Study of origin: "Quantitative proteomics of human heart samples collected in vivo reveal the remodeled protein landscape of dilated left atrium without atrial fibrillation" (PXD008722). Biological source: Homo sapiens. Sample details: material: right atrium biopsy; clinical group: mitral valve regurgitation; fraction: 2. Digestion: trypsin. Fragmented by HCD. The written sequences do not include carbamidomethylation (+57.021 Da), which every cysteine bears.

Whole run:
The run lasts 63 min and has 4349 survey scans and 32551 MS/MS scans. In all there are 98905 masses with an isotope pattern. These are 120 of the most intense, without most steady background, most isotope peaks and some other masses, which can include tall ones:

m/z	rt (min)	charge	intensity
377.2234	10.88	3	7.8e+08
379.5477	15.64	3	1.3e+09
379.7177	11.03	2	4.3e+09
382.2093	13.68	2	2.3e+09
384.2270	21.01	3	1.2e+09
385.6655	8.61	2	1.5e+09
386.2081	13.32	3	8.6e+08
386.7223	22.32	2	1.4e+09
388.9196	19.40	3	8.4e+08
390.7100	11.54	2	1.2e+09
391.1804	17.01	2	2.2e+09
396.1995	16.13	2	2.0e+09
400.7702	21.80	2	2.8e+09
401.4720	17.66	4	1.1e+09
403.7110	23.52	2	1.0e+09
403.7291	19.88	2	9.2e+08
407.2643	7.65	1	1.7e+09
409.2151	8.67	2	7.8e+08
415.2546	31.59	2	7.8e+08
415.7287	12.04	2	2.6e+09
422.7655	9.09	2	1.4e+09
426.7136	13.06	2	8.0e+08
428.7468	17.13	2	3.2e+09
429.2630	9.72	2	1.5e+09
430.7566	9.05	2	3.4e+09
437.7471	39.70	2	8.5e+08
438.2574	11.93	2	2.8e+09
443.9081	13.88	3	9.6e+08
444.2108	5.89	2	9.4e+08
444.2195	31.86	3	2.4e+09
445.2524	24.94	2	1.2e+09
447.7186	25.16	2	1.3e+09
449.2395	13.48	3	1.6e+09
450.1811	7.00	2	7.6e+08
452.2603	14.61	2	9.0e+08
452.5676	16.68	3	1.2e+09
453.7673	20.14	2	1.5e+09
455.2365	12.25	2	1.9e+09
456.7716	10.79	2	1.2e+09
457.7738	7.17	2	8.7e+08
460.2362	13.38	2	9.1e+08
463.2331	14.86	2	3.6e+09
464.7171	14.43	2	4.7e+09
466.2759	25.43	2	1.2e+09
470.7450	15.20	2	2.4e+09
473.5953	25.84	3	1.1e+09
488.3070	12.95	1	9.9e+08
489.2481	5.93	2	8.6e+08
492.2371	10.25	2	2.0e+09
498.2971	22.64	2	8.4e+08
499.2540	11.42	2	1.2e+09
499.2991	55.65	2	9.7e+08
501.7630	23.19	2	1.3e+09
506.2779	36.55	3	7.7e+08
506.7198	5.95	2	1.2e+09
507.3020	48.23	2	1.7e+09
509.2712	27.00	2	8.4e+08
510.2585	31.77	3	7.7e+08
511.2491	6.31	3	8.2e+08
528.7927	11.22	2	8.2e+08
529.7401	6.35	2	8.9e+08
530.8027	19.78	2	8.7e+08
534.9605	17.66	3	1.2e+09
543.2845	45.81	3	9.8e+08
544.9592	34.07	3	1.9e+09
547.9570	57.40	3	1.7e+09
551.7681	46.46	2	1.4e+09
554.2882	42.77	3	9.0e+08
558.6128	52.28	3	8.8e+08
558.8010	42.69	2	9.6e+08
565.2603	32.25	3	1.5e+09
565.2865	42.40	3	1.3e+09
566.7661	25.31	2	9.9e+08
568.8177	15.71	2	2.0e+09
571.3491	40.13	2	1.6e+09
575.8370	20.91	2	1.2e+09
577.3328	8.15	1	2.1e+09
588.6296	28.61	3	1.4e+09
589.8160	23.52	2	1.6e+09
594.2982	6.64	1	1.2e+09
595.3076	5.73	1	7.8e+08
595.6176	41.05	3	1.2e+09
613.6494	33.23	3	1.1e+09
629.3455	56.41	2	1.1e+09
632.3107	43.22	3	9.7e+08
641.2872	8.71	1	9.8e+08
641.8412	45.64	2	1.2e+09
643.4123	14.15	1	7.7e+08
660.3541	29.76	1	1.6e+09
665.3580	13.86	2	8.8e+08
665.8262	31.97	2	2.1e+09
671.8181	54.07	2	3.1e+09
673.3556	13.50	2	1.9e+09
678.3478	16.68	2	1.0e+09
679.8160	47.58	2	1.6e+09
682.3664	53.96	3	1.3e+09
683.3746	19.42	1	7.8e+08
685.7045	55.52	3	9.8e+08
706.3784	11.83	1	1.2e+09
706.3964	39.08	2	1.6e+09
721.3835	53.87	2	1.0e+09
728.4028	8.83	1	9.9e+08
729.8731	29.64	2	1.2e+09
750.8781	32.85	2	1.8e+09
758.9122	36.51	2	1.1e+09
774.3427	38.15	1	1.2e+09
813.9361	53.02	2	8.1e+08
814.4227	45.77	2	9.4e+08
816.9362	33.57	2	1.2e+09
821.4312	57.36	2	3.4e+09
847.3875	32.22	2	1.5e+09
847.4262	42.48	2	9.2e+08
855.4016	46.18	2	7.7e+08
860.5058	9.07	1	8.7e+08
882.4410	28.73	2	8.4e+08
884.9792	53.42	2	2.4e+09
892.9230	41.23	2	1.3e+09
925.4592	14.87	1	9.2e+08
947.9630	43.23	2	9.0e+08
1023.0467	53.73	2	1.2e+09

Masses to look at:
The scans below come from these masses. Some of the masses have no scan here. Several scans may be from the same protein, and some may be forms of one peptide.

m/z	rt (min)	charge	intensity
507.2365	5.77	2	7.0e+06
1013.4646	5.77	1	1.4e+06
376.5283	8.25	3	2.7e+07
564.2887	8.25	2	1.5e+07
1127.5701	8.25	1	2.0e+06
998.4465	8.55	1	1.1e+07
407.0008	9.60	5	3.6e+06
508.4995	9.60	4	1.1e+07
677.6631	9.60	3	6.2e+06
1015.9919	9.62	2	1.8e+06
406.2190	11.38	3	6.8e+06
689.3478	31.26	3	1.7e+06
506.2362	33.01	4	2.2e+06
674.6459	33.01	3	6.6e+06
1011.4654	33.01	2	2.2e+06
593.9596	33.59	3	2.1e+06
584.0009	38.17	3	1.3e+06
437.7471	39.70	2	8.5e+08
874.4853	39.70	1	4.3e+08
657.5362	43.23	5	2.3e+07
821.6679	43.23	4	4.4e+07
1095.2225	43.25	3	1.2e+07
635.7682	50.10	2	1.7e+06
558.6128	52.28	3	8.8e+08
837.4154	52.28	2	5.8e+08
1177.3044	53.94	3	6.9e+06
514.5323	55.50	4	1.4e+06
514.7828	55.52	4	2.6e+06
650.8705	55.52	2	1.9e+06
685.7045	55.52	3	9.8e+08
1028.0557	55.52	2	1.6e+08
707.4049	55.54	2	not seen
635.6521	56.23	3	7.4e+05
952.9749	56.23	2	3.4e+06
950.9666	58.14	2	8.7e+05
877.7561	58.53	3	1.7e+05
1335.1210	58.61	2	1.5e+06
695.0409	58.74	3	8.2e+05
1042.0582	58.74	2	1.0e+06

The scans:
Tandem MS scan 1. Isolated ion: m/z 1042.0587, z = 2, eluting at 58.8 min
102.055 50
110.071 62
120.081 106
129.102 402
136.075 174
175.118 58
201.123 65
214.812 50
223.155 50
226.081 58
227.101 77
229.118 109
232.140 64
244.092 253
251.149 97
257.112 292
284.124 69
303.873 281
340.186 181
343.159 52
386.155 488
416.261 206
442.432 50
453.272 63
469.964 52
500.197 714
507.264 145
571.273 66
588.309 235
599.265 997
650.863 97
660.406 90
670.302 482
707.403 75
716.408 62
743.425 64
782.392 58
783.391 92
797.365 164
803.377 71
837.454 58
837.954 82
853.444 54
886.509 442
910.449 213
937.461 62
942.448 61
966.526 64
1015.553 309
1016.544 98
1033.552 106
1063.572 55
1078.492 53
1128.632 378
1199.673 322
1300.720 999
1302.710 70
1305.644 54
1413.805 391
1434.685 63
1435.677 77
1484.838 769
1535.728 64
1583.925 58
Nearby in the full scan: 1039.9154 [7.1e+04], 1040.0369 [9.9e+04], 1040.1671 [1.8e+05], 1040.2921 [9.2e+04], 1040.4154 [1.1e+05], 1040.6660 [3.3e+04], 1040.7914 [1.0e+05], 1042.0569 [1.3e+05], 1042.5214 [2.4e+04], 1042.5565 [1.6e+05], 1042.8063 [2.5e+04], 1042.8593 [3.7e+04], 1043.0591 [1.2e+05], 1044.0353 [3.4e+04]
Potential peptides: {"[Formyl]-EVENVAITALEGLKGDLAGR": "90%"}
Ions assigned:
1300.72	y13
599.27	b5
1484.84	y15
500.20	b4
386.16	b3
670.30	b6
886.51	y9
1413.81	y14
1128.63	y11
1199.67	y12
1015.55	y10
257.11	b2
244.09	EN internal
588.31	y6
416.26	y4
229.12	a2
650.86	y13++
783.39	b7
707.40	y14++
571.27	a5
232.14	y2
937.46	b9-H2O
716.41	y7
1583.93	y16
226.08	EN-H2O internal
175.12	y1
343.16	VEN internal
102.06	Imm-E

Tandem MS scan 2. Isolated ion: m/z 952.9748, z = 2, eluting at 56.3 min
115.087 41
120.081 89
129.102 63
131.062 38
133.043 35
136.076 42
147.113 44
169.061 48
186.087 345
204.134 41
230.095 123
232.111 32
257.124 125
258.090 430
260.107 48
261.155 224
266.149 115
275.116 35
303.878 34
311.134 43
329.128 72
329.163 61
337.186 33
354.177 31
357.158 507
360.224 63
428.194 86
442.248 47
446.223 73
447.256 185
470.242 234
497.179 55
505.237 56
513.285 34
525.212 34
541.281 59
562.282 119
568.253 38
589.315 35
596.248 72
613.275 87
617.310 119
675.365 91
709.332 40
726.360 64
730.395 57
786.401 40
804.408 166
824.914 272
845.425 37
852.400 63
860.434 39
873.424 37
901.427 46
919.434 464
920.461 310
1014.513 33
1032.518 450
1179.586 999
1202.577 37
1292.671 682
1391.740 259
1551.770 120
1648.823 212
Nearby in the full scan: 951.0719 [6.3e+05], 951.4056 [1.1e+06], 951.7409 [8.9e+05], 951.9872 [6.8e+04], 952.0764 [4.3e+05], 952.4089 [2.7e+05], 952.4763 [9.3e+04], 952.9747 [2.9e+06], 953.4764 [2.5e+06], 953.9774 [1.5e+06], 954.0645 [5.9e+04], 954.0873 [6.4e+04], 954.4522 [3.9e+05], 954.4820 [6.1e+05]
Potential peptides: {"ANAPCVIFIDELDSVGGK": "99%"}
Ions assigned:
1179.59	y11
1292.67	y12
357.16	PCV internal
919.43	y9
1032.52	y10
258.09	PC internal
186.09	b2
824.91	y15++
1391.74	y13
470.24	PCVI internal
261.16	y3
1648.82	y15
447.26	y5
804.41	y8
257.12	b3
230.10	PC-CO internal
1551.77	y14
617.31	PCVIF internal
562.28	y6
675.37	y7
120.08	Imm-F
613.28	b6
428.19	APCV internal
329.13	APC internal
596.25	b6-NH3
726.36	b7
129.10	y1-H2O
360.22	y4
730.40	PCVIFI internal
497.18	b5-NH3
260.11	CV internal
169.06	b2-NH3
901.43	y9-H2O
147.11	y1
204.13	y2
786.40	y8-H2O
709.33	b7-NH3
860.43	y16++
873.42	b8
133.04	Imm-C(cam)
1014.51	y10-H2O
232.11	CV-CO internal
354.18	b4

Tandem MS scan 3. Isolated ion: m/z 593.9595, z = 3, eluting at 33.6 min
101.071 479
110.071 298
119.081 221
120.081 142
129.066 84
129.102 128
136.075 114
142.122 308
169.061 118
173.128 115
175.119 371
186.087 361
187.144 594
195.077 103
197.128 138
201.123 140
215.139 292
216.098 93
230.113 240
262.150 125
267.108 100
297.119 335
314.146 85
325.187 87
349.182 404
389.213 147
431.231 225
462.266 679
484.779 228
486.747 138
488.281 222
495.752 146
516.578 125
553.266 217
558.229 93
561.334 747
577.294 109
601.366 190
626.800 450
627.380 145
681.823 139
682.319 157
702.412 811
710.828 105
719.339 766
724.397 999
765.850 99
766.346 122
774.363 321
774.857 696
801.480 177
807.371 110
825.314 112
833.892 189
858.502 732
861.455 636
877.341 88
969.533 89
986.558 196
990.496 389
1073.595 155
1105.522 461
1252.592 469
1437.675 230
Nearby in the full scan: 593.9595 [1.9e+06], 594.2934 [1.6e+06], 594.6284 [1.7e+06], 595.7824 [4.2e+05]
Potential peptides: {"ITQGQFDEHYVLSSR": "99%"}
Ions assigned:
724.40	y6
719.34	y12++
561.33	y5
774.86	y13-NH3++
462.27	y4
861.46	y7
187.14	a2
101.07	Imm-Q
1252.59	y10
1105.52	y9
626.80	y10++
349.18	y3
990.50	y8
175.12	y1
186.09	QG internal
774.36	y13-H2O++
110.07	Imm-H
215.14	b2
230.11	TQ internal
1437.68	y12
431.23	y7++
553.27	y9++
833.89	y14++
682.32	y11-NH3++
495.75	y8++
120.08	Imm-F
201.12	LS internal
681.82	y11-H2O++
486.75	y8-H2O++
197.13	b2-H2O
262.15	y2
173.13	LS-CO internal
136.08	Imm-Y
710.83	y12-NH3++
267.11	EH internal
325.19	b3-H2O
314.15	QGQ internal

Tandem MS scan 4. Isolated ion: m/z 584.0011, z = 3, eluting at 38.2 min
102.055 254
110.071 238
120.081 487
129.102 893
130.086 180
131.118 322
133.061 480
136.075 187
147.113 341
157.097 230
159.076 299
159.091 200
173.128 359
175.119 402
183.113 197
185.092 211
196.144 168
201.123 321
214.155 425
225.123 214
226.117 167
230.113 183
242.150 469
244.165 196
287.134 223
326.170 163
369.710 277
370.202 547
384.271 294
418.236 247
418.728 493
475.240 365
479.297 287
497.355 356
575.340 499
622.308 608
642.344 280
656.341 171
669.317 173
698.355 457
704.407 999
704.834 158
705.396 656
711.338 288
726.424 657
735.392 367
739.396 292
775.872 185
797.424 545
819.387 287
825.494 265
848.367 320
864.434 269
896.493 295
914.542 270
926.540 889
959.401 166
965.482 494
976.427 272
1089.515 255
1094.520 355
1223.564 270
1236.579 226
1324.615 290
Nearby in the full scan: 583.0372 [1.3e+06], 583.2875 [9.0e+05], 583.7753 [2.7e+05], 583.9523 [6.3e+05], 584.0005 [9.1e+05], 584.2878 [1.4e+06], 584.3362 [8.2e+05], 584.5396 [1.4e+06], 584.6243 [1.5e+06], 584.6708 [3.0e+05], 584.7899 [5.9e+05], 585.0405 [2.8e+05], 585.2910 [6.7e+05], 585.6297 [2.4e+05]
Potential peptides: {"GQ[Deamidated]DIKVPPPLPQFGKK": "75%"}
Ions assigned:
704.41	y6
129.10	y1-H2O
370.20	b7++
418.73	b8++
120.08	Imm-F
147.11	y1
159.08	a2
739.40	b7
479.30	y4
642.34	b6
914.54	y8
130.09	y1-NH3

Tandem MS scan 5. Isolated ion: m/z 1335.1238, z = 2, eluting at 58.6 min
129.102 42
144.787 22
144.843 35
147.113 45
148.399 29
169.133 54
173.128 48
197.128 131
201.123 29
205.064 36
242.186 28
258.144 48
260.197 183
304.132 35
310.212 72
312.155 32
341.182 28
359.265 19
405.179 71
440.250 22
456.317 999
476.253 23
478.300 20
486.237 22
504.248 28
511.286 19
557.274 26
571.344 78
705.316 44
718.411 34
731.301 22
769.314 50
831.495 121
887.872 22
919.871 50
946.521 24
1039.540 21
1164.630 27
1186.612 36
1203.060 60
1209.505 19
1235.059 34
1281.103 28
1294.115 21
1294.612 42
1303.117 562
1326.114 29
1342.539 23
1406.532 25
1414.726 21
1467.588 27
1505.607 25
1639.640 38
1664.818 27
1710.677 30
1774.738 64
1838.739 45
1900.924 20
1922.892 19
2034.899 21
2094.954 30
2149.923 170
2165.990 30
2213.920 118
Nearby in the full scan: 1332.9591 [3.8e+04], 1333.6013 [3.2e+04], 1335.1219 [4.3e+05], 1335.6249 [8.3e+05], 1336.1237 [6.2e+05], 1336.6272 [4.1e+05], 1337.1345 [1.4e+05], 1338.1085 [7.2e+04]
Potential peptides: {"TVGM[Oxidation]VAGDEESYEVFADLFDPVIK + a sodium ion in place of a proton (+21.982 Da) (site open)": "90%"}
Ions assigned:
456.32	y4
1303.12	p-CH4SO++
260.20	y2
2149.92	b20-CH4SO
197.13	PV internal
831.50	y7
2213.92	b20
571.34	y5
310.21	PVI internal
405.18	b4
1774.74	b17-CH4SO
1203.06	y22-CH4SO++
169.13	PV-CO internal
173.13	a2
258.14	b3
1838.74	b17
147.11	y1
129.10	y1-H2O
205.06	GM[Oxidation] internal
304.13	VGM[Oxidation] internal
1235.06	y22++
718.41	y6
312.16	DPV internal
2094.95	y18
2165.99	y19
201.12	b2
1326.11	p-H2O++
242.19	y2-H2O
504.25	b5
341.18	b4-CH4SO
1164.63	y10
1664.82	y14
557.27	b6-H2O
1406.53	b13
1505.61	b14
946.52	y8
476.25	a5
1342.54	b13-CH4SO
440.25	b5-CH4SO
486.24	b5-H2O
2034.90	b19-CH4SO
1414.73	y12
359.27	y3
511.29	b6-CH4SO
1922.89	y16

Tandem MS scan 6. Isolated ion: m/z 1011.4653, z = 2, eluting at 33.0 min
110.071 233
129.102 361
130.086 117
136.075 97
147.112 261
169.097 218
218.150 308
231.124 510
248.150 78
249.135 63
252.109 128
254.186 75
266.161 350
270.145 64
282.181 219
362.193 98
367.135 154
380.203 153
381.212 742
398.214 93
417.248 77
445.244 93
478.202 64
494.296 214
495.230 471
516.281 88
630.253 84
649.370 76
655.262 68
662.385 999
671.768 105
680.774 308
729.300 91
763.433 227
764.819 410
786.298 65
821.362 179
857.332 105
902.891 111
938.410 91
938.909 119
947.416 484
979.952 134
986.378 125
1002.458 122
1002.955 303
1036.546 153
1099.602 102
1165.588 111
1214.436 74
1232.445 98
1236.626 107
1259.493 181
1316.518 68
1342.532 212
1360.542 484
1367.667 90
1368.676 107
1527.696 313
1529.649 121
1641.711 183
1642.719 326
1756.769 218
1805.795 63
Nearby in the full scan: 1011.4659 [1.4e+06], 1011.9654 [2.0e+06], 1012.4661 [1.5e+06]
Potential peptides: {"KHNN[Deamidated]CMAECLTPAIYAK": "99%"}
Ions assigned:
662.39	y6
381.21	y3
947.42	y16++
1360.54	b11
495.23	b4
764.82	b13++
129.10	y1-H2O
266.16	b2
1642.72	y14
1527.70	y13
680.77	b11++
218.15	y2
1002.96	p-NH3++
147.11	y1
110.07	Imm-H
763.43	y7
282.18	PAI internal
169.10	PA internal
1756.77	y15
494.30	y4
1342.53	b11-H2O
1641.71	b14
1259.49	b10
821.36	b14++
367.14	HNN[Deamidated] internal
380.20	b3
1036.55	y9
252.11	HN internal
986.38	b8
1002.46	p-H2O++
938.91	y16-NH3++
130.09	y1-NH3
902.89	b15++
1165.59	y10
1236.63	y11
1368.68	y12 isotope
857.33	b7
671.77	b11-H2O++
362.19	b3-H2O
136.08	Imm-Y
445.24	PAIY internal
938.41	b16++
729.30	b12++
1367.67	y12
516.28	PAIYA internal
630.25	b10++
248.15	b2-H2O
655.26	b5
786.30	b6
478.20	b4-NH3
270.15	TPA internal
249.14	b2-NH3

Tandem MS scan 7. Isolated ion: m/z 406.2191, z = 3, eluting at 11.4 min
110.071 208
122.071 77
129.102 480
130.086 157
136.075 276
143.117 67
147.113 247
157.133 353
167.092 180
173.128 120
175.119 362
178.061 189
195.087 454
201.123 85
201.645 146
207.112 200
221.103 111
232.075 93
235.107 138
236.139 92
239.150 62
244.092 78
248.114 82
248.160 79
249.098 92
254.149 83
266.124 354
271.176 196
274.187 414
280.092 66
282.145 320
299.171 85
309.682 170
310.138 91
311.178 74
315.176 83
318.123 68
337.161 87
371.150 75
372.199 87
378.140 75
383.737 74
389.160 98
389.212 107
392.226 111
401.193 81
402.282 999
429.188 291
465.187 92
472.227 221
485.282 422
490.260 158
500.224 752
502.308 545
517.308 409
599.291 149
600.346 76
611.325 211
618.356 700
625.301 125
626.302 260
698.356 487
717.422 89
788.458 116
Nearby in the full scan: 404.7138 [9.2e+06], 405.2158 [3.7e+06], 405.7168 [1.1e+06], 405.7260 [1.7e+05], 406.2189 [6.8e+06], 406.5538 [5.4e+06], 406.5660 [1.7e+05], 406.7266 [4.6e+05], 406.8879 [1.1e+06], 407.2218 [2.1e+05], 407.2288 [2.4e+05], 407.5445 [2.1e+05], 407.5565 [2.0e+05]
Potential peptides: {"GHAYAVTDVRK": "99%"}
Ions assigned:
402.28	y3
500.22	b5
618.36	y5
129.10	y1-H2O
195.09	b2
517.31	y4
266.12	b3
429.19	b4
136.08	Imm-Y
147.11	y1
472.23	a5
110.07	Imm-H
207.11	AY-CO internal
167.09	a2
309.68	y5++
130.09	y1-NH3
599.29	b6
201.65	y3++
235.11	AY internal
173.13	VT-CO internal
788.46	y7
717.42	y6
201.12	VT internal
248.11	b3-H2O
401.19	a4
600.35	y5-H2O

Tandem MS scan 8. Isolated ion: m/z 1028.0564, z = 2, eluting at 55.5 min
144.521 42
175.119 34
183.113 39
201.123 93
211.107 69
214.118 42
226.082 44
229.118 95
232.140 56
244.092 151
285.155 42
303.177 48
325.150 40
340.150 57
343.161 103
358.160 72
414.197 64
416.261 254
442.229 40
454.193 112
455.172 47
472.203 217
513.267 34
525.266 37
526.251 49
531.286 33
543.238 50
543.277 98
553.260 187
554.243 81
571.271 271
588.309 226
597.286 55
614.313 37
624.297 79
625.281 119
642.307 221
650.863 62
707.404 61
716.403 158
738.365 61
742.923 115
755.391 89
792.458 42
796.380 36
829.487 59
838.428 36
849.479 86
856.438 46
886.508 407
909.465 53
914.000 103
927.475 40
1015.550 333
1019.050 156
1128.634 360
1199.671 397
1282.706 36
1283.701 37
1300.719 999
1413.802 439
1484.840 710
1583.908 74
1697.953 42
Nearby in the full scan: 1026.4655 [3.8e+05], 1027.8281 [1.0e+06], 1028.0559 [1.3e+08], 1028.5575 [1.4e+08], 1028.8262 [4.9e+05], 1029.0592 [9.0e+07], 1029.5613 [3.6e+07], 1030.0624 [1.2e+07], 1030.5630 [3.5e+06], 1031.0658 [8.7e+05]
Compared with scan 1, this peptide measures about 28.00 Da lighter. Recurring here: that scan's y11, y12, y13, y13++, y14, y14++, y15 and y16. Moved by the same mass: scan 1's b3 to 358.16, b4 to 472.20, b5 to 571.27, b6 to 642.31, b7 to 755.39.
Potential peptides: {"EVENVAITALEGLKGDLAGR": "99%"}
Ions assigned:
1300.72	y13
1484.84	y15
1413.80	y14
886.51	y9
1199.67	y12
1128.63	y11
1015.55	y10
571.27	b5
416.26	y4
588.31	y6
642.31	b6
472.20	b4
553.26	b5-H2O
716.40	y7
1019.05	p-H2O++
244.09	EN internal
625.28	b6-NH3
742.92	y15++
454.19	b4-H2O
343.16	VEN internal
914.00	y18++
543.28	a5
229.12	b2
201.12	a2
755.39	b7
849.48	y17++
554.24	b5-NH3
624.30	b6-H2O
1583.91	y16
358.16	b3
211.11	b2-H2O
414.20	ENVA internal
650.86	y13++
707.40	y14++
738.37	b7-NH3
829.49	y8
340.15	b3-H2O
232.14	y2
909.47	b9-H2O
303.18	y3
455.17	b4-NH3
856.44	b8
226.08	EN-H2O internal
1697.95	y17
285.16	NVA internal
792.46	y16++
214.12	NV internal
325.15	VEN-H2O internal
927.48	b9
442.23	VENV internal
1283.70	y13-NH3
614.31	a6
1282.71	y13-H2O
838.43	b8-H2O
175.12	y1
531.29	y5

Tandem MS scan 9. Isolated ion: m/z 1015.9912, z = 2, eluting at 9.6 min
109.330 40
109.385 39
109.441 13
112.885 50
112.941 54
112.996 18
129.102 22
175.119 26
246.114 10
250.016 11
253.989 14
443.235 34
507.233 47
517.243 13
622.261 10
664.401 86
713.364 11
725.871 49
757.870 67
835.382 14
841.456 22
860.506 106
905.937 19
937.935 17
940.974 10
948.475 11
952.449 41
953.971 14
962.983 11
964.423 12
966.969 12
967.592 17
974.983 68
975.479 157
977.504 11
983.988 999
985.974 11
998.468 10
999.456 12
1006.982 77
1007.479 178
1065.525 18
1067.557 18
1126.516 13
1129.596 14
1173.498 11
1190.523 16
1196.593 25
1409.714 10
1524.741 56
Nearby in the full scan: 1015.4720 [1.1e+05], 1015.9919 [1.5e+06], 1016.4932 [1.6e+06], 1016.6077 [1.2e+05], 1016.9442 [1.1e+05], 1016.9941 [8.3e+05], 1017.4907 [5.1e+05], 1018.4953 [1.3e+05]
Potential peptides: {"MKQEPVKPEEGRDM[Oxidation]ANR": "99%"}
Ions assigned:
983.99	p-CH4SO++
1007.48	p-NH3++
1006.98	p-H2O++
757.87	y13++
1524.74	b13
725.87	y13-CH4SO++
507.23	y4
443.24	y4-CH4SO
175.12	y1
1196.59	b10
841.46	b7
1067.56	b9
1190.52	y10
835.38	y7
517.24	b4
1126.52	y10-CH4SO
964.42	y8
713.36	b6
1173.50	y10-NH3
622.26	y5
1409.71	b12

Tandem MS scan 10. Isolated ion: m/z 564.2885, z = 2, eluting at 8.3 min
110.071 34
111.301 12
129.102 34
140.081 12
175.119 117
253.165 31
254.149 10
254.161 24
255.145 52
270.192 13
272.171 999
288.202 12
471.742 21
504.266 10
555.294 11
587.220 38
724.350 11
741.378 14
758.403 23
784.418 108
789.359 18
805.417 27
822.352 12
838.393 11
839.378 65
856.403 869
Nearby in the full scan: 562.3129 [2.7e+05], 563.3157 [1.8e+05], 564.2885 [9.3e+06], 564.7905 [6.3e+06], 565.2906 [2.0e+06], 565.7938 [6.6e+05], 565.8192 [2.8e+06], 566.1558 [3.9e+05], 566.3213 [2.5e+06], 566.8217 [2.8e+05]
Potential peptides: {"LRHNGYDPR": "99%"}
Ions assigned:
272.17	y2
856.40	b7
175.12	y1
839.38	b7-NH3
255.15	y2-NH3
110.07	Imm-H
253.17	b2-NH3
254.16	y2-H2O
741.38	b6
270.19	b2
724.35	b6-NH3
838.39	b7-H2O
504.27	b4-NH3

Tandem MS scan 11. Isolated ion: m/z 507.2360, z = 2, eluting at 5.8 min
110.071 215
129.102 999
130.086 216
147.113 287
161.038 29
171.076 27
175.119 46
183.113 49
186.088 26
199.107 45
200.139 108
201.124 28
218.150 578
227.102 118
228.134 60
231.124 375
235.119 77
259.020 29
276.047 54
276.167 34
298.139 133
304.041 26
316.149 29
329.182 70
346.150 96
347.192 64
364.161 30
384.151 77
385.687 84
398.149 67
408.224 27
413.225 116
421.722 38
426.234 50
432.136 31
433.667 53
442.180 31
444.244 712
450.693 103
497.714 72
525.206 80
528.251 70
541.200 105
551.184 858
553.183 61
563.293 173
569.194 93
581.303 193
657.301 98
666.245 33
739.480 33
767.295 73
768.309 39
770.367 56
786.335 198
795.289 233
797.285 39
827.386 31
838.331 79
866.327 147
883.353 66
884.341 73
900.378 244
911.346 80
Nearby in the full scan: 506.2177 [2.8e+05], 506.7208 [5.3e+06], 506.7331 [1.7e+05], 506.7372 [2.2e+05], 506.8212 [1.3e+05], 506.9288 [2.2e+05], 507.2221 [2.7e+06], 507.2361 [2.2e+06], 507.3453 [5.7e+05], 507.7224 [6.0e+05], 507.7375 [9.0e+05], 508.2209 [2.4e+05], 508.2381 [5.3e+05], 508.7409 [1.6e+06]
Potential peptides: {"INEEDHTR": "99%"}
Ions assigned:
900.38	y7
110.07	Imm-H
786.34	y6
413.23	y3
200.14	a2
450.69	y7++
657.30	y5
528.25	y4
329.18	a3
883.35	y7-NH3
228.13	b2
175.12	y1
276.17	y2
442.18	y7-NH3++

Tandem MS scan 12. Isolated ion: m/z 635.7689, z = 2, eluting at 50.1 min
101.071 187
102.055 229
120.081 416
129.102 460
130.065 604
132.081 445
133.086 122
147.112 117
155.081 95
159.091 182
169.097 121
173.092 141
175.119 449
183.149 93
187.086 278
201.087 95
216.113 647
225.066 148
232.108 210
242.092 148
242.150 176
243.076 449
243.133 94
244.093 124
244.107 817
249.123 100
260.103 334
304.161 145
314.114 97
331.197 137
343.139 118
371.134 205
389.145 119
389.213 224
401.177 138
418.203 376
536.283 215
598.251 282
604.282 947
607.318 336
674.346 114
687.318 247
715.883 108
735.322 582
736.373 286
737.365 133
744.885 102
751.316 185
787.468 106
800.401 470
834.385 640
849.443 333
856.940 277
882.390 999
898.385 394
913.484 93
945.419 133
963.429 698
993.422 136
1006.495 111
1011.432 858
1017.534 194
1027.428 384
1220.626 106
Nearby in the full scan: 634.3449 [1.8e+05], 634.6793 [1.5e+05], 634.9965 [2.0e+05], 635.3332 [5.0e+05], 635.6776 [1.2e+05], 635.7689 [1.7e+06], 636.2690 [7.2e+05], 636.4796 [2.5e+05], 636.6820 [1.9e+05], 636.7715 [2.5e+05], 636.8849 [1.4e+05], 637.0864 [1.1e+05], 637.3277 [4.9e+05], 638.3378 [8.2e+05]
Potential peptides: {"GW[Oxidation]EFMWNER": "80%", "GWEFM[Oxidation]WNER": "20%"}
These differ only in where the modification sits.
Ions assigned (top candidate):
882.39	y6
604.28	y4
1011.43	y7
735.32	y5
175.12	y1
120.08	Imm-F
418.20	y3
260.10	b2
598.25	y8-H2O++
102.06	Imm-E
232.11	a2
371.13	b3-H2O
159.09	Imm-W
242.09	b2-H2O
304.16	y2
401.18	y3-NH3
993.42	y7-H2O
389.15	b3

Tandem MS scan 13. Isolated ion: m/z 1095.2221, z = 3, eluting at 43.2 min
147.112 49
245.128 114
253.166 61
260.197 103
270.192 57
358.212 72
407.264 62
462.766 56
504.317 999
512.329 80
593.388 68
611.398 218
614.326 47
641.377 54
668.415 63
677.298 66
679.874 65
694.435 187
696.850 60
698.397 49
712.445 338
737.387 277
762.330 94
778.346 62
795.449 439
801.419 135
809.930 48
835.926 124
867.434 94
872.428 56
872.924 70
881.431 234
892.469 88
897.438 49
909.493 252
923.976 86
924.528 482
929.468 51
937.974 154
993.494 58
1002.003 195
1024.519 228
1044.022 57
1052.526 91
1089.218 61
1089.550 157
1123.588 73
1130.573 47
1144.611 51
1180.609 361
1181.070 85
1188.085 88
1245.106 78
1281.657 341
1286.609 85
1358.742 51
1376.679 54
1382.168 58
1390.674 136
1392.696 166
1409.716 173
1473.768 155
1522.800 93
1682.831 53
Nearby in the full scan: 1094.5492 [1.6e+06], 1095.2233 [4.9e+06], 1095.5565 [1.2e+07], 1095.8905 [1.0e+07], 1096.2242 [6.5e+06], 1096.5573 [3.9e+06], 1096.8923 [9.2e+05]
Potential peptides: {"LRNKVTPN[Deamidated]GYTLDQCIQTGVDNPGHPFIK": "98%"}
Ions assigned:
504.32	y4
924.53	b8
795.45	y7
1180.61	y11
1281.66	y12
712.45	b6
737.39	b13++
909.49	y8
881.43	b15++
1024.52	y9
611.40	b5
1002.00	b17++
694.44	b6-H2O
1409.72	y13
1392.70	y13-NH3
1089.55	p-NH3+++
1473.77	b13
937.97	b16++
1390.67	b25++
801.42	b14++
245.13	PF internal
260.20	y2
1522.80	y14
1052.53	b18++
892.47	y8-NH3
1188.09	b21++
1286.61	y23++
512.33	b4
1245.11	b22++
1123.59	y10
358.21	PFI internal
872.92	b15-NH3++
593.39	b5-H2O
679.87	b12++
407.26	y3
1089.22	p-H2O+++
253.17	b2-NH3
696.85	y13-NH3++
993.49	b17-NH3++
1382.17	b25-NH3++
270.19	b2
1044.02	b18-NH3++
462.77	b8++
872.43	b15-H2O++
641.38	y5
1682.83	y15
929.47	b16-NH3++
1358.74	b12
1144.61	b10
147.11	y1
897.44	y16-NH3++
698.40	y6
614.33	b11-H2O++
1130.57	b20++

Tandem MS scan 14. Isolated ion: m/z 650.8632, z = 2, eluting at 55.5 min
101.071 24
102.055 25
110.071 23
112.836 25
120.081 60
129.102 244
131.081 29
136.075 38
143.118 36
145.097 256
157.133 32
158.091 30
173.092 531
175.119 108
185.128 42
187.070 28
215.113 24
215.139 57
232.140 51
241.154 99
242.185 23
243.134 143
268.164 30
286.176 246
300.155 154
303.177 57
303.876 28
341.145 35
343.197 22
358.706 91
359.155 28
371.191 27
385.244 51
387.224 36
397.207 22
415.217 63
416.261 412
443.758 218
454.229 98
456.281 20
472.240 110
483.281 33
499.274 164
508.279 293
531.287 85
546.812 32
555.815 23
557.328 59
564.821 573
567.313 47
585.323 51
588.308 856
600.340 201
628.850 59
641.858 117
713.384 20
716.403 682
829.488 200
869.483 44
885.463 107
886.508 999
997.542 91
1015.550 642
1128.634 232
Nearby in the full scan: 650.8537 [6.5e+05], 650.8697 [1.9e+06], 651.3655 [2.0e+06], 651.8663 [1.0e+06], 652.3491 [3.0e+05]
Relative to scan 8, the neutral mass is about 754.39 Da lighter. The two peak together, so the shorter may have broken off the longer in the ion source. Shared peaks include that scan's y4, y5, y6, y7, y8, y9, y10 and y11. Shifted by that mass: scan 8's b9 to 173.09 (b2 here).
Potential peptides: {"TALEGLKGDLAGR": "99%"}
Ions assigned:
886.51	y9
588.31	y6
716.40	y7
1015.55	y10
564.82	y11++
173.09	b2
416.26	y4
508.28	y10++
145.10	a2
286.18	b3
1128.63	y11
443.76	y9++
600.34	y12++
829.49	y8
499.27	y10-H2O++
300.16	LEG internal
243.13	LE internal
641.86	p-H2O++
472.24	b5
175.12	y1
885.46	b9
454.23	b5-H2O
997.54	y10-H2O
358.71	y7++
531.29	y5
415.22	b4
557.33	a6
303.18	y3
215.14	LE-CO internal
232.14	y2
585.32	b6
567.31	b6-H2O
869.48	y9-NH3
185.13	AL internal
387.22	a4
157.13	AL-CO internal
268.16	b3-H2O
158.09	y1-NH3
187.07	EG internal
371.19	ALEG internal
102.06	Imm-E
215.11	y2-NH3
242.19	LK internal
555.82	y11-H2O++
397.21	b4-H2O

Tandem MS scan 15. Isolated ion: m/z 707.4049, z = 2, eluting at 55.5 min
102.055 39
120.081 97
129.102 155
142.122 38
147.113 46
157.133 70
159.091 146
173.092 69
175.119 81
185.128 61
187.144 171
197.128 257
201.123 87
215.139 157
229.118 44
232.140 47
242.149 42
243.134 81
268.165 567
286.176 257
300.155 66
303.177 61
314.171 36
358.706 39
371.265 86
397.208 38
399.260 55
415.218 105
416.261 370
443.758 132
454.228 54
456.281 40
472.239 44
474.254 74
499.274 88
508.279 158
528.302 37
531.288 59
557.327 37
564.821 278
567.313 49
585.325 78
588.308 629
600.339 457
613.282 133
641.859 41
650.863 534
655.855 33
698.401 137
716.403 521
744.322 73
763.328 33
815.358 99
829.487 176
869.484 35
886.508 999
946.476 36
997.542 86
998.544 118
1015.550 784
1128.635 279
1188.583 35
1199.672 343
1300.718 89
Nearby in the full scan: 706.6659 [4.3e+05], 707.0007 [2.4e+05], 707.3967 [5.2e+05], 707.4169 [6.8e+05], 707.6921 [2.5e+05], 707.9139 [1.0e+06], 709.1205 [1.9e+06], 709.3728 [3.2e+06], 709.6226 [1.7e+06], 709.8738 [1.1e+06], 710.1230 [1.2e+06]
Relative to scan 14, this peptide measures about 113.08 Da heavier. The peaks in common include that scan's y8, y9, y9++, y10, y10++, y11, y11++ and y12++. Moved by the same mass: that scan's b2 to 286.18 (b3 here), b3 to 399.26 (b4 here), b4 to 528.30 (b5 here), b5 to 585.33 (b6 here), b6 to 698.40 (b7 here).
Potential peptides: {"ITALEGLKGDLAGR": "99%"}
Ions assigned:
886.51	y9
1015.55	y10
588.31	y6
268.17	b3-H2O
650.86	y13++
716.40	y7
600.34	y12++
416.26	y4
1199.67	y12
1128.64	y11
564.82	y11++
197.13	b2-H2O
286.18	b3
829.49	y8
187.14	a2
508.28	y10++
215.14	b2
698.40	b7
443.76	y9++
998.54	b10
415.22	TALE internal
1300.72	y13
499.27	y10-H2O++
201.12	DL-CO internal
371.27	a4
997.54	y10-H2O
175.12	y1
243.13	LE internal
585.33	b6
157.13	AL-CO internal
173.09	TA internal
300.16	LEG internal
185.13	AL internal
303.18	y3
531.29	y5
399.26	b4
567.31	b6-H2O
232.14	y2
229.12	DL internal
242.15	LAG internal
641.86	y13-H2O++
358.71	y7++
102.06	Imm-E
528.30	b5
557.33	a6
314.17	ALE internal
869.48	y9-NH3

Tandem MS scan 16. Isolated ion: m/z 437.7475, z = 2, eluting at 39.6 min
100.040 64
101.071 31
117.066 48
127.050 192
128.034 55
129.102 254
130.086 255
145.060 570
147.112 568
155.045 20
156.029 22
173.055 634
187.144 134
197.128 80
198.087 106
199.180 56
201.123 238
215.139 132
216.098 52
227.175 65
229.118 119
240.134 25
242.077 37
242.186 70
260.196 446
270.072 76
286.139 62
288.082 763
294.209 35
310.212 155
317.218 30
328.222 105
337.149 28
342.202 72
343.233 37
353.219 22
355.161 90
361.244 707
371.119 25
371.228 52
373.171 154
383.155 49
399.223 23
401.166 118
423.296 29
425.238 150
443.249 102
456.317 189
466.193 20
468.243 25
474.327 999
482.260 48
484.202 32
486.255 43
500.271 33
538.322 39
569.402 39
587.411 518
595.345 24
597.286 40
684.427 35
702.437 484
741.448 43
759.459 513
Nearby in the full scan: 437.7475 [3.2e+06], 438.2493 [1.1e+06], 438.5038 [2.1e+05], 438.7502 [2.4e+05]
Potential peptides: {"DLGLSELK": "99%"}
Ions assigned:
147.11	y1
759.46	y7
260.20	y2
130.09	y1-NH3
129.10	y1-H2O
201.12	a2
229.12	b2
443.25	LSEL internal
242.19	y2-H2O
286.14	b3
371.23	y3-H2O
486.26	b5
741.45	y7-H2O
597.29	b6-H2O
468.24	b5-H2O
399.22	b4

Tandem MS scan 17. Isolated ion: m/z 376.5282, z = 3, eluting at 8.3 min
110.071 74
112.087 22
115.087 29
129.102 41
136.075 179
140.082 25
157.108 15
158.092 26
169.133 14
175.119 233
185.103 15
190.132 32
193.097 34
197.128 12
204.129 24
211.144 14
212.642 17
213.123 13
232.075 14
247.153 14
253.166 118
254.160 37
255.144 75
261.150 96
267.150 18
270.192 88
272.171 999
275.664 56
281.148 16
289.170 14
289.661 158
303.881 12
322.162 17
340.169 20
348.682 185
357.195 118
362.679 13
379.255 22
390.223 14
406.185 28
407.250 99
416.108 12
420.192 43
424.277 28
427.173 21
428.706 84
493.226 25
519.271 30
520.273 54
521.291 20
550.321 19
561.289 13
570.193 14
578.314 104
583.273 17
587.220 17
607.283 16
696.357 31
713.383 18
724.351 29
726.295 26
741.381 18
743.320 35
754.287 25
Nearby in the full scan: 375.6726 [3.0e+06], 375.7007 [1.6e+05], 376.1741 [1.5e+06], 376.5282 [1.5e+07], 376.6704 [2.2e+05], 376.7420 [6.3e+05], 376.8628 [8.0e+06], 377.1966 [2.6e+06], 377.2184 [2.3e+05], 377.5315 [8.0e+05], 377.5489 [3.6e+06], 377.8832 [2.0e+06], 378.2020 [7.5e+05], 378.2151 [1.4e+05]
Same neutral mass as scan 10, at another charge and at about the same time. Shared peaks include scan 10's b2, b6, y1 and y2.
Potential peptides: {"LRHNGYDPR": "99%"}
Ions assigned:
272.17	y2
175.12	y1
136.08	Imm-Y
289.66	b5++
253.17	b2-NH3
578.31	b5
407.25	b3
261.15	b4++
270.19	b2
428.71	b7++
255.14	y2-NH3
110.07	Imm-H
420.19	b7-NH3++
254.16	y2-H2O
724.35	b6-NH3
158.09	y1-NH3
204.13	b3++
379.26	a3
112.09	Imm-R-NH3
521.29	b4
550.32	a5
713.38	a6
741.38	b6
607.28	y5
281.15	b5-NH3++
157.11	y1-H2O
390.22	b3-NH3
561.29	b5-NH3
362.68	b6-NH3++

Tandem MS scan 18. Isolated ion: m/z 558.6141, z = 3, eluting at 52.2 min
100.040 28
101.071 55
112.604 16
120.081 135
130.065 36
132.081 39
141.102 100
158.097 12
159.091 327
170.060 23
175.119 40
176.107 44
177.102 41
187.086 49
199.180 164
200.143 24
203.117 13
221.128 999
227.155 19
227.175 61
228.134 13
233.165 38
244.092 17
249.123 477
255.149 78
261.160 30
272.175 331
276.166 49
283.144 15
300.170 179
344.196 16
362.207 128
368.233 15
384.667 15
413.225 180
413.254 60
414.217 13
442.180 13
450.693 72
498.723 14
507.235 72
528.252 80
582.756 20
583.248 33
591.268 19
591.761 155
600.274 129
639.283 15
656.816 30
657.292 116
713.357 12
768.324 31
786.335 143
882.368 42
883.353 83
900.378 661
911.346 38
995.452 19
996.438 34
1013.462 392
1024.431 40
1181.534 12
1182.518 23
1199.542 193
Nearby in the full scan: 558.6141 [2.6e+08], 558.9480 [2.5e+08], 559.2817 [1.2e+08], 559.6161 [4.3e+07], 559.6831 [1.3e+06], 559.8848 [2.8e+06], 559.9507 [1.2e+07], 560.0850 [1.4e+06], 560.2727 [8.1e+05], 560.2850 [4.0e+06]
Compared with scan 11, this peptide measures about 660.36 Da heavier. Shared peaks include scan 11's y1, y2, y3, y4, y5, y6, y7 and y7++.
Potential peptides: {"TFLIWINEEDHTR": "99%"}
Ions assigned:
221.13	a2
900.38	y7
249.12	b2
1013.46	y8
272.18	IW-CO internal
159.09	Imm-W
1199.54	y9
413.23	y3
300.17	IW internal
199.18	LI-CO internal
591.76	y9-NH3++
786.34	y6
120.08	Imm-F
600.27	y9++
362.21	b3
657.29	y5
883.35	y7-NH3
528.25	y4
507.24	y8++
450.69	y7++
227.18	LI internal
413.25	LIW internal
276.17	y2
882.37	y7-H2O
175.12	y1
233.17	FL-CO internal
996.44	y8-NH3
768.32	y6-H2O
656.82	y10++
261.16	FL internal
1182.52	y9-NH3
591.27	y9-H2O++
995.45	y8-H2O
244.09	NE internal
344.20	b3-H2O
639.28	y5-H2O
384.67	y6-H2O++
498.72	y8-NH3++
442.18	y7-NH3++
228.13	IN internal
713.36	y11++
1181.53	y9-H2O

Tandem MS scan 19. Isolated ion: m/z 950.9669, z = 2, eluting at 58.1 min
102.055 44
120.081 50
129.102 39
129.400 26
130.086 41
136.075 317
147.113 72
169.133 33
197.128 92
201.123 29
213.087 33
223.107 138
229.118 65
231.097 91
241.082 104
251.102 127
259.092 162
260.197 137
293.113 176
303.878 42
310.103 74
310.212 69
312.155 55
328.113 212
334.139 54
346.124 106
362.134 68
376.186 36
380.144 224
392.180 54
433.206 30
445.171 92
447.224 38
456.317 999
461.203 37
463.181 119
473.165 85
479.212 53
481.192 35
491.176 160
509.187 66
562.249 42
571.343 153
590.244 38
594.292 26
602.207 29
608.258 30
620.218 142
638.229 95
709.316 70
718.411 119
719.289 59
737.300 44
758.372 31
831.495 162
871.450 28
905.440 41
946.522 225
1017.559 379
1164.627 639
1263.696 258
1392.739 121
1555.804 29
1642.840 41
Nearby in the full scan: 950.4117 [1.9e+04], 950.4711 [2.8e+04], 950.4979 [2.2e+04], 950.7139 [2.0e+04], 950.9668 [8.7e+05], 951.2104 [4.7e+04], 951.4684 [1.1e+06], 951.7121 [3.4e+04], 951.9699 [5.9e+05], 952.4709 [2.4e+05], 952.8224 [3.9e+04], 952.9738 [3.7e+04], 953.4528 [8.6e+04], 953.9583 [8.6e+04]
Compared with scan 5, this peptide measures about 768.31 Da lighter. Shared peaks include that scan's y1, y2, y4, y5, y6, y7, y8 and y10. Shifted by that mass: that scan's b13 to 638.23 (b5 here), b14 to 737.30 (b6 here).
Potential peptides: {"EESYEVFADLFDPVIK": "99%"}
Ions assigned:
456.32	y4
1164.63	y10
1017.56	y9
136.08	Imm-Y
1263.70	y11
946.52	y8
380.14	ESY internal
328.11	b3-H2O
293.11	YE internal
259.09	b2
831.50	y7
491.18	b4-H2O
571.34	y5
620.22	b5-H2O
223.11	SY-CO internal
260.20	y2
251.10	SY internal
1392.74	y12
718.41	y6
346.12	b3
241.08	b2-H2O
638.23	b5
197.13	PV internal
231.10	a2
147.11	y1
310.21	PVI internal
362.13	ESY-H2O internal
509.19	b4
229.12	EV internal
719.29	b6-H2O
312.16	DPV internal
392.18	YEV internal
334.14	FAD internal
479.21	SYEV internal
120.08	Imm-F
737.30	b6
102.06	a1
130.09	y1-NH3
1642.84	y14
129.10	y1-H2O
447.22	EVFA internal
376.19	EVF internal
481.19	a4
169.13	PV-CO internal
213.09	DP internal
433.21	VFAD internal
201.12	EV-CO internal
1555.80	y13

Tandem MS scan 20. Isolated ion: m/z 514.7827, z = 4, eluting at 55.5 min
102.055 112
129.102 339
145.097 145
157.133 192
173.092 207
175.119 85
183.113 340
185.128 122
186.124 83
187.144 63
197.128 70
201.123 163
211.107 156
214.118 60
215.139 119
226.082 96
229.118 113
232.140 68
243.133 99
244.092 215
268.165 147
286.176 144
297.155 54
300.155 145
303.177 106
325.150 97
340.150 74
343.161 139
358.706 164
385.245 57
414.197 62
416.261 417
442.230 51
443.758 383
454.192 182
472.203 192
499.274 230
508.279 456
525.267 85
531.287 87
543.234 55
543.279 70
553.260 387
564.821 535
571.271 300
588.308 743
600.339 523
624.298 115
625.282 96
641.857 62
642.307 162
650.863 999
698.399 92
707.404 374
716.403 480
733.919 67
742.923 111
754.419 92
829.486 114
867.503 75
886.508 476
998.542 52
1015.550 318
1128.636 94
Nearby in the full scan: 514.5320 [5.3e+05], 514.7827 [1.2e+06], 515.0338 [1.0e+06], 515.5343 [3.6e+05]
Potential peptides: {"EVENVAITALEGLKGDLAGR at M+1": "99%"}
Ions assigned:
650.86	y13++
588.31	y6
564.82	y11++
600.34	y12++
716.40	y7
886.51	y9
508.28	y10++
416.26	y4
553.26	b5-H2O
443.76	y9++
707.40	y14++
1015.55	y10
571.27	b5
499.27	y10-H2O++
244.09	EN internal
173.09	TA internal
472.20	b4
157.13	AI-CO internal
454.19	b4-H2O
358.71	y7++
201.12	a2
642.31	b6
211.11	b2-H2O
268.17	AIT-H2O internal
300.16	LEG internal
145.10	TA-CO internal
286.18	AIT internal
343.16	VEN internal
185.13	AI internal
215.14	IT internal
624.30	b6-H2O
829.49	y8
229.12	b2
102.06	a1
742.92	y15++
303.18	y3
243.13	LE internal
325.15	VEN-H2O internal
226.08	EN-H2O internal
625.28	b6-NH3
1128.64	y11
698.40	y7-H2O
531.29	y5
175.12	y1
186.12	KG internal
340.15	b3-H2O
197.13	IT-H2O internal
543.28	a5
232.14	y2
733.92	y15-H2O++
187.14	IT-CO internal
641.86	y13-H2O++
414.20	ENVA internal
214.12	NV internal
385.25	VAIT internal
442.23	VENV internal

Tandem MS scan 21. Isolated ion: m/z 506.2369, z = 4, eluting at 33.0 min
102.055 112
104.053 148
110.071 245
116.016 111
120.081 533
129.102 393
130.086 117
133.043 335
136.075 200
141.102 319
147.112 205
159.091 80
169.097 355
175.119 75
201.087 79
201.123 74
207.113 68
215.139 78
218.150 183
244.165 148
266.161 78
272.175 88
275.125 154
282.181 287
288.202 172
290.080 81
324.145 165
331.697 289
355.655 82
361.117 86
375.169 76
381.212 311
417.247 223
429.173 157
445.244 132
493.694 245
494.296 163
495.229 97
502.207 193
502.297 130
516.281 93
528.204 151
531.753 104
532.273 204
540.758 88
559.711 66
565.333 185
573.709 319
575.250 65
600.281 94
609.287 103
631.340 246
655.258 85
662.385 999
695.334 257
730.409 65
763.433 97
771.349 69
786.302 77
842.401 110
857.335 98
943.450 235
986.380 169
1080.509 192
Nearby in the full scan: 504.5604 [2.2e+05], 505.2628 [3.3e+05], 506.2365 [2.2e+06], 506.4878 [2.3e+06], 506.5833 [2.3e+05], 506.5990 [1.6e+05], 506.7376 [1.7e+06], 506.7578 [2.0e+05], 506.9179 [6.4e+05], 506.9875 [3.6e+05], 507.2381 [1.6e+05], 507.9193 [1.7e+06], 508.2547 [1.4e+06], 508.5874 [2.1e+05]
The same neutral mass as scan 6, in a different charge state and at about the same time. Shared peaks include that scan's b7, b8, y1, y2, y3, y4, y6 and y7.
Potential peptides: {"KHNN[Deamidated]CMAECLTPAIYAK": "55%", "KHN[Deamidated]NCMAECLTPAIYAK": "40%"}
These differ only in where the modification sits.
Ions assigned (top candidate):
662.39	y6
129.10	y1-H2O
169.10	PA internal
133.04	Imm-C(cam)
141.10	PA-CO internal
573.71	b9++
381.21	y3
331.70	y6++
282.18	PAI internal
110.07	Imm-H
493.69	b8++
147.11	y1
136.08	Imm-Y
565.33	y5
218.15	y2
986.38	b8
494.30	y4
429.17	b7++
104.05	Imm-M
445.24	PAIY internal
130.09	y1-NH3
102.06	Imm-E
857.34	b7
495.23	b4
763.43	y7
516.28	PAIYA internal
361.12	AEC internal
655.26	b5
290.08	EC internal
201.09	AE internal
215.14	LT internal
266.16	b2
786.30	b6
375.17	CLT internal
201.12	y2-NH3

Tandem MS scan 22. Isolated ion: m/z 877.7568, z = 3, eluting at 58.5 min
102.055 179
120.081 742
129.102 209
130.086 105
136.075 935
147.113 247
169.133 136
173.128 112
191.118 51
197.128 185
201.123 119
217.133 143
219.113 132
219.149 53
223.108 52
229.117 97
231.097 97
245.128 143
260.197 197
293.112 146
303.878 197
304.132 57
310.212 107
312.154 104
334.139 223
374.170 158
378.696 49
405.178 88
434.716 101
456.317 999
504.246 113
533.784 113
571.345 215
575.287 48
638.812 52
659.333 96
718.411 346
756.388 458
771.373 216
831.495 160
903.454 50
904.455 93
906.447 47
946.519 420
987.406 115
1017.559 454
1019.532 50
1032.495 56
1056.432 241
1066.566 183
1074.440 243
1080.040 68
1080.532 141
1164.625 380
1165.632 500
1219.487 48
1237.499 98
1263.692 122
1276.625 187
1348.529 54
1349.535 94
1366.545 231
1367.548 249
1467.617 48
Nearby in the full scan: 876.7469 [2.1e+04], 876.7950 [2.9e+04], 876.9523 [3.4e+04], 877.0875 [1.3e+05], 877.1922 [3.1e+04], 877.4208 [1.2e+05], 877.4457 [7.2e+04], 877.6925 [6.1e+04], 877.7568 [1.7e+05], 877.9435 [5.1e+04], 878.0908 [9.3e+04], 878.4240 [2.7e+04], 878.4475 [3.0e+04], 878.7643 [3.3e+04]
Relative to scan 19, the neutral mass is about 730.33 Da heavier. Shared peaks include scan 19's y4, y5, y6, y7, y8, y9, y10 and y11. Shifted by that mass: scan 19's b6 to 1467.62 (b14 here).
Potential peptides: {"TVGMVAGDEESYEVFADLFDPVIK": "90%"}
Ions assigned:
456.32	y4
136.08	Imm-Y
120.08	Imm-F
1017.56	y9
946.52	y8
1164.63	y10
718.41	y6
147.11	y1
334.14	FAD internal
571.35	y5
129.10	y1-H2O
260.20	y2
197.13	PV internal
102.06	Imm-E
831.50	y7
293.11	YE internal
169.13	PV-CO internal
219.11	FA internal
1263.69	y11
201.12	b2
173.13	a2
310.21	PVI internal
130.09	y1-NH3
312.15	DPV internal
229.12	EV internal
191.12	FA-CO internal
1467.62	b14
Probably co-isolated: SAIRDNNPVVVLENELM[Oxidation]YGVPFEFPPEAQSK, charge 4, m/z 877.19; its peaks: y6 659.33, y7 756.39, b7 771.37, y8 903.45, y9 1032.50, b10 1066.57, b11 1165.63, y11 1276.63

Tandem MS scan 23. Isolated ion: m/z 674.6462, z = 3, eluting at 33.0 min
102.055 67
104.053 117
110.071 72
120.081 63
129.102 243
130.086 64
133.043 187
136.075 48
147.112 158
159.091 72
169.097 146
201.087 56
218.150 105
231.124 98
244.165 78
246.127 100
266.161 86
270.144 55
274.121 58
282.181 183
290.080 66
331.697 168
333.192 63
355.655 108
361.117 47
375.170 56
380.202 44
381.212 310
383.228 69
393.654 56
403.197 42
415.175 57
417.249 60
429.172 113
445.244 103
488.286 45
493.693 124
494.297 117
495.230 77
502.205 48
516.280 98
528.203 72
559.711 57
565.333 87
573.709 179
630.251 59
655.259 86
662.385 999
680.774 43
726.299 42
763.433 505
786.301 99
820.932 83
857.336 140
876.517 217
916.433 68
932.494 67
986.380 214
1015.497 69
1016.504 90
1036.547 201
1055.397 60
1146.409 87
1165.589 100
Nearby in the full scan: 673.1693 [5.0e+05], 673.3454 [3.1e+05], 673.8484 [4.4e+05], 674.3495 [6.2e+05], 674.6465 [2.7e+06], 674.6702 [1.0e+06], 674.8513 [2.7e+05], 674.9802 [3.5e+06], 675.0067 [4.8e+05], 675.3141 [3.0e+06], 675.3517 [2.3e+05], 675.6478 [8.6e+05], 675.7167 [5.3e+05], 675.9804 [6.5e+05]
Same neutral mass as scan 6, in a different charge state and at about the same time. The peaks in common include that scan's y1, y2, y3, y4, y6, y7, y9 and y10.
Potential peptides: {"KHNN[Deamidated]CMAECLTPAIYAK": "85%", "KHN[Deamidated]NCMAECLTPAIYAK": "10%"}
These differ only in where the modification sits.
Ions assigned (top candidate):
662.39	y6
763.43	y7
381.21	y3
129.10	y1-H2O
876.52	y8
986.38	b8
1036.55	y9
133.04	Imm-C(cam)
282.18	PAI internal
573.71	b9++
331.70	y6++
147.11	y1
169.10	PA internal
857.34	b7
493.69	b8++
494.30	y4
104.05	Imm-M
429.17	b7++
218.15	y2
445.24	PAIY internal
1165.59	y10
246.13	CL-CO internal
786.30	b6
516.28	PAIYA internal
565.33	y5
1146.41	b9
266.16	b2
655.26	b5
495.23	b4
110.07	Imm-H
383.23	LTPA internal
102.06	Imm-E
290.08	EC internal
130.09	y1-NH3
630.25	b10++
274.12	CL internal
393.65	b6++
201.09	AE internal
375.17	CLT internal
270.14	TPA internal
136.08	Imm-Y
361.12	AEC internal
380.20	b3
680.77	b11++

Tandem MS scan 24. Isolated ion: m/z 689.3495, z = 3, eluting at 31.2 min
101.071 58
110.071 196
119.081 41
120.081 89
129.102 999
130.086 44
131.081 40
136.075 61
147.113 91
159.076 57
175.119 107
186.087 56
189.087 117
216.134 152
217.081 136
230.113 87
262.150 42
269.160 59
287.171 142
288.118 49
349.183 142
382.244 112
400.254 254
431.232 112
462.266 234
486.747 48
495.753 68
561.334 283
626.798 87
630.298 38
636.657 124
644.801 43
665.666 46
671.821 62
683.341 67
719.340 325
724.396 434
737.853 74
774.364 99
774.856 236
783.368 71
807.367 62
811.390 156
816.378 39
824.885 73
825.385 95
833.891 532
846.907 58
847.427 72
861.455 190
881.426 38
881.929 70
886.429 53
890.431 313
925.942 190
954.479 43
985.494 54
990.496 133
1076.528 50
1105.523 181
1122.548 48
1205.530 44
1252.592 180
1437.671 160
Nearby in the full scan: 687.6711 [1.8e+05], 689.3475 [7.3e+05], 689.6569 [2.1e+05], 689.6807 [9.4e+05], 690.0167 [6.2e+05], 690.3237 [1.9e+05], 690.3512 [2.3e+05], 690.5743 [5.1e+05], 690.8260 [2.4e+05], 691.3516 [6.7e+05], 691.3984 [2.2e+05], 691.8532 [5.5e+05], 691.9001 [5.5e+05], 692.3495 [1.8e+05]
Compared with scan 3, this peptide measures about 286.17 Da heavier. The peaks in common include scan 3's y8, y8++, y9, y10, y10++, y12, y12++ and y14++.
Potential peptides: {"ASKITQGQFDEHYVLSSR": "99%"}
Ions assigned:
833.89	y14++
724.40	y6
719.34	y12++
890.43	y15++
561.33	y5
400.25	b4
774.86	y13-NH3++
462.27	y4
110.07	Imm-H
861.46	y7
1105.52	y9
1252.59	y10
1437.67	y12
216.13	SK internal
287.17	b3
349.18	y3
990.50	y8
636.66	y16+++
431.23	y7++
382.24	b4-H2O
175.12	y1
774.36	y13-H2O++
825.39	y14-NH3++
120.08	Imm-F
230.11	TQ internal
626.80	y10++
824.89	y14-H2O++
783.37	y13++
881.93	y15-NH3++
495.75	y8++
683.34	p-H2O+++
671.82	b12++
136.08	Imm-Y
269.16	b3-H2O
101.07	Imm-Q
159.08	b2
186.09	QG internal
1076.53	b10
486.75	y8-H2O++
665.67	y17+++
954.48	y16++
262.15	y2
131.08	a2
881.43	y15-H2O++

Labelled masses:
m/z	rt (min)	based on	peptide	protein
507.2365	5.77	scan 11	INEEDHTR	CKMT2
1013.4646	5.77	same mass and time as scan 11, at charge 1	INEEDHTR	CKMT2
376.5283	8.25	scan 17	LRHNGYDPR	CKMT2
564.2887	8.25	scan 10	LRHNGYDPR	CKMT2
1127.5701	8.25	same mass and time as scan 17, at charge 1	LRHNGYDPR	CKMT2
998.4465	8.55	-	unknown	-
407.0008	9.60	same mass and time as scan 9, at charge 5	MKQEPVKPEEGRDM[Oxidation]ANR	RHOA
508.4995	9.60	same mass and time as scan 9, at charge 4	MKQEPVKPEEGRDM[Oxidation]ANR	RHOA
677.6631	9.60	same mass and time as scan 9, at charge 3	MKQEPVKPEEGRDM[Oxidation]ANR	RHOA
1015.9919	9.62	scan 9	MKQEPVKPEEGRDM[Oxidation]ANR	RHOA
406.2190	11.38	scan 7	GHAYAVTDVRK	CAPN5
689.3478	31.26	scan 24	ASKITQGQFDEHYVLSSR	CKMT2
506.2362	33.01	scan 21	KHNN[Deamidated]CMAECLTPAIYAK (site uncertain)	CKMT2
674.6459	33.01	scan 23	KHNN[Deamidated]CMAECLTPAIYAK (site uncertain)	CKMT2
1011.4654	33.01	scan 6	KHNN[Deamidated]CMAECLTPAIYAK	CKMT2
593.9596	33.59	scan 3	ITQGQFDEHYVLSSR	CKMT2
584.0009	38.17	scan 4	GQ[Deamidated]DIKVPPPLPQFGKK (uncertain)	CKMT2, if the peptide is right
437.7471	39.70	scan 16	DLGLSELK	YME1L1
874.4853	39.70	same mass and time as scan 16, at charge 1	DLGLSELK	YME1L1
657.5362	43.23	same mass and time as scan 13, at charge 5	LRNKVTPN[Deamidated]GYTLDQCIQTGVDNPGHPFIK	CKMT2
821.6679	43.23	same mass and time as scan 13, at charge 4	LRNKVTPN[Deamidated]GYTLDQCIQTGVDNPGHPFIK	CKMT2
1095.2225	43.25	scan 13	LRNKVTPN[Deamidated]GYTLDQCIQTGVDNPGHPFIK	CKMT2
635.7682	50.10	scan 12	GW[Oxidation]EFMWNER (site uncertain)	CKMT2 (or a close relative)
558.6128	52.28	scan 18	TFLIWINEEDHTR	CKMT2
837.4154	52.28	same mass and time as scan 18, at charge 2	TFLIWINEEDHTR	CKMT2
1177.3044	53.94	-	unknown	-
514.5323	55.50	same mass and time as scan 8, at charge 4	EVENVAITALEGLKGDLAGR	CKMT2
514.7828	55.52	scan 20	EVENVAITALEGLKGDLAGR at M+1	CKMT2
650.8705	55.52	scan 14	TALEGLKGDLAGR	CKMT2
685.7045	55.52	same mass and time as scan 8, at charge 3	EVENVAITALEGLKGDLAGR	CKMT2
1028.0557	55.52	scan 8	EVENVAITALEGLKGDLAGR	CKMT2
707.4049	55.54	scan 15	ITALEGLKGDLAGR	CKMT2
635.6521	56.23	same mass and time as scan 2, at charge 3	ANAPCVIFIDELDSVGGK	YME1L1
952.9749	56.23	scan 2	ANAPCVIFIDELDSVGGK	YME1L1
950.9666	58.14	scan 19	EESYEVFADLFDPVIK	CKMT2
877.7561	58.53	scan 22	TVGMVAGDEESYEVFADLFDPVIK	CKMT2
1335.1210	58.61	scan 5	TVGM[Oxidation]VAGDEESYEVFADLFDPVIK with a sodium ion in place of a proton (+21.982 Da); the site is not settled	CKMT2
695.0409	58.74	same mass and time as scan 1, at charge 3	[Formyl]-EVENVAITALEGLKGDLAGR	CKMT2
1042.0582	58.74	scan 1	[Formyl]-EVENVAITALEGLKGDLAGR	CKMT2

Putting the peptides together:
- Scans 1, 3, 5, 6, 8, 10, 11, 12, 13, 14, 15, 17, 18, 19, 20, 21, 22, 23 and 24: 13 peptides of Creatine kinase S-type, mitochondrial (CKMT2, P17540). These scans cover residues 59-137, 147-164, 187-206, 258-270 and 302-310 of its 419 residues. 1 of the peptides could also come from a close relative. Scan 4 may belong here too.
- Scans 2 and 16: 2 peptides of ATP-dependent zinc metalloprotease YME1L1 (YME1L1, Q96TA2). These scans cover residues 120-127 and 429-446 of its 773 residues.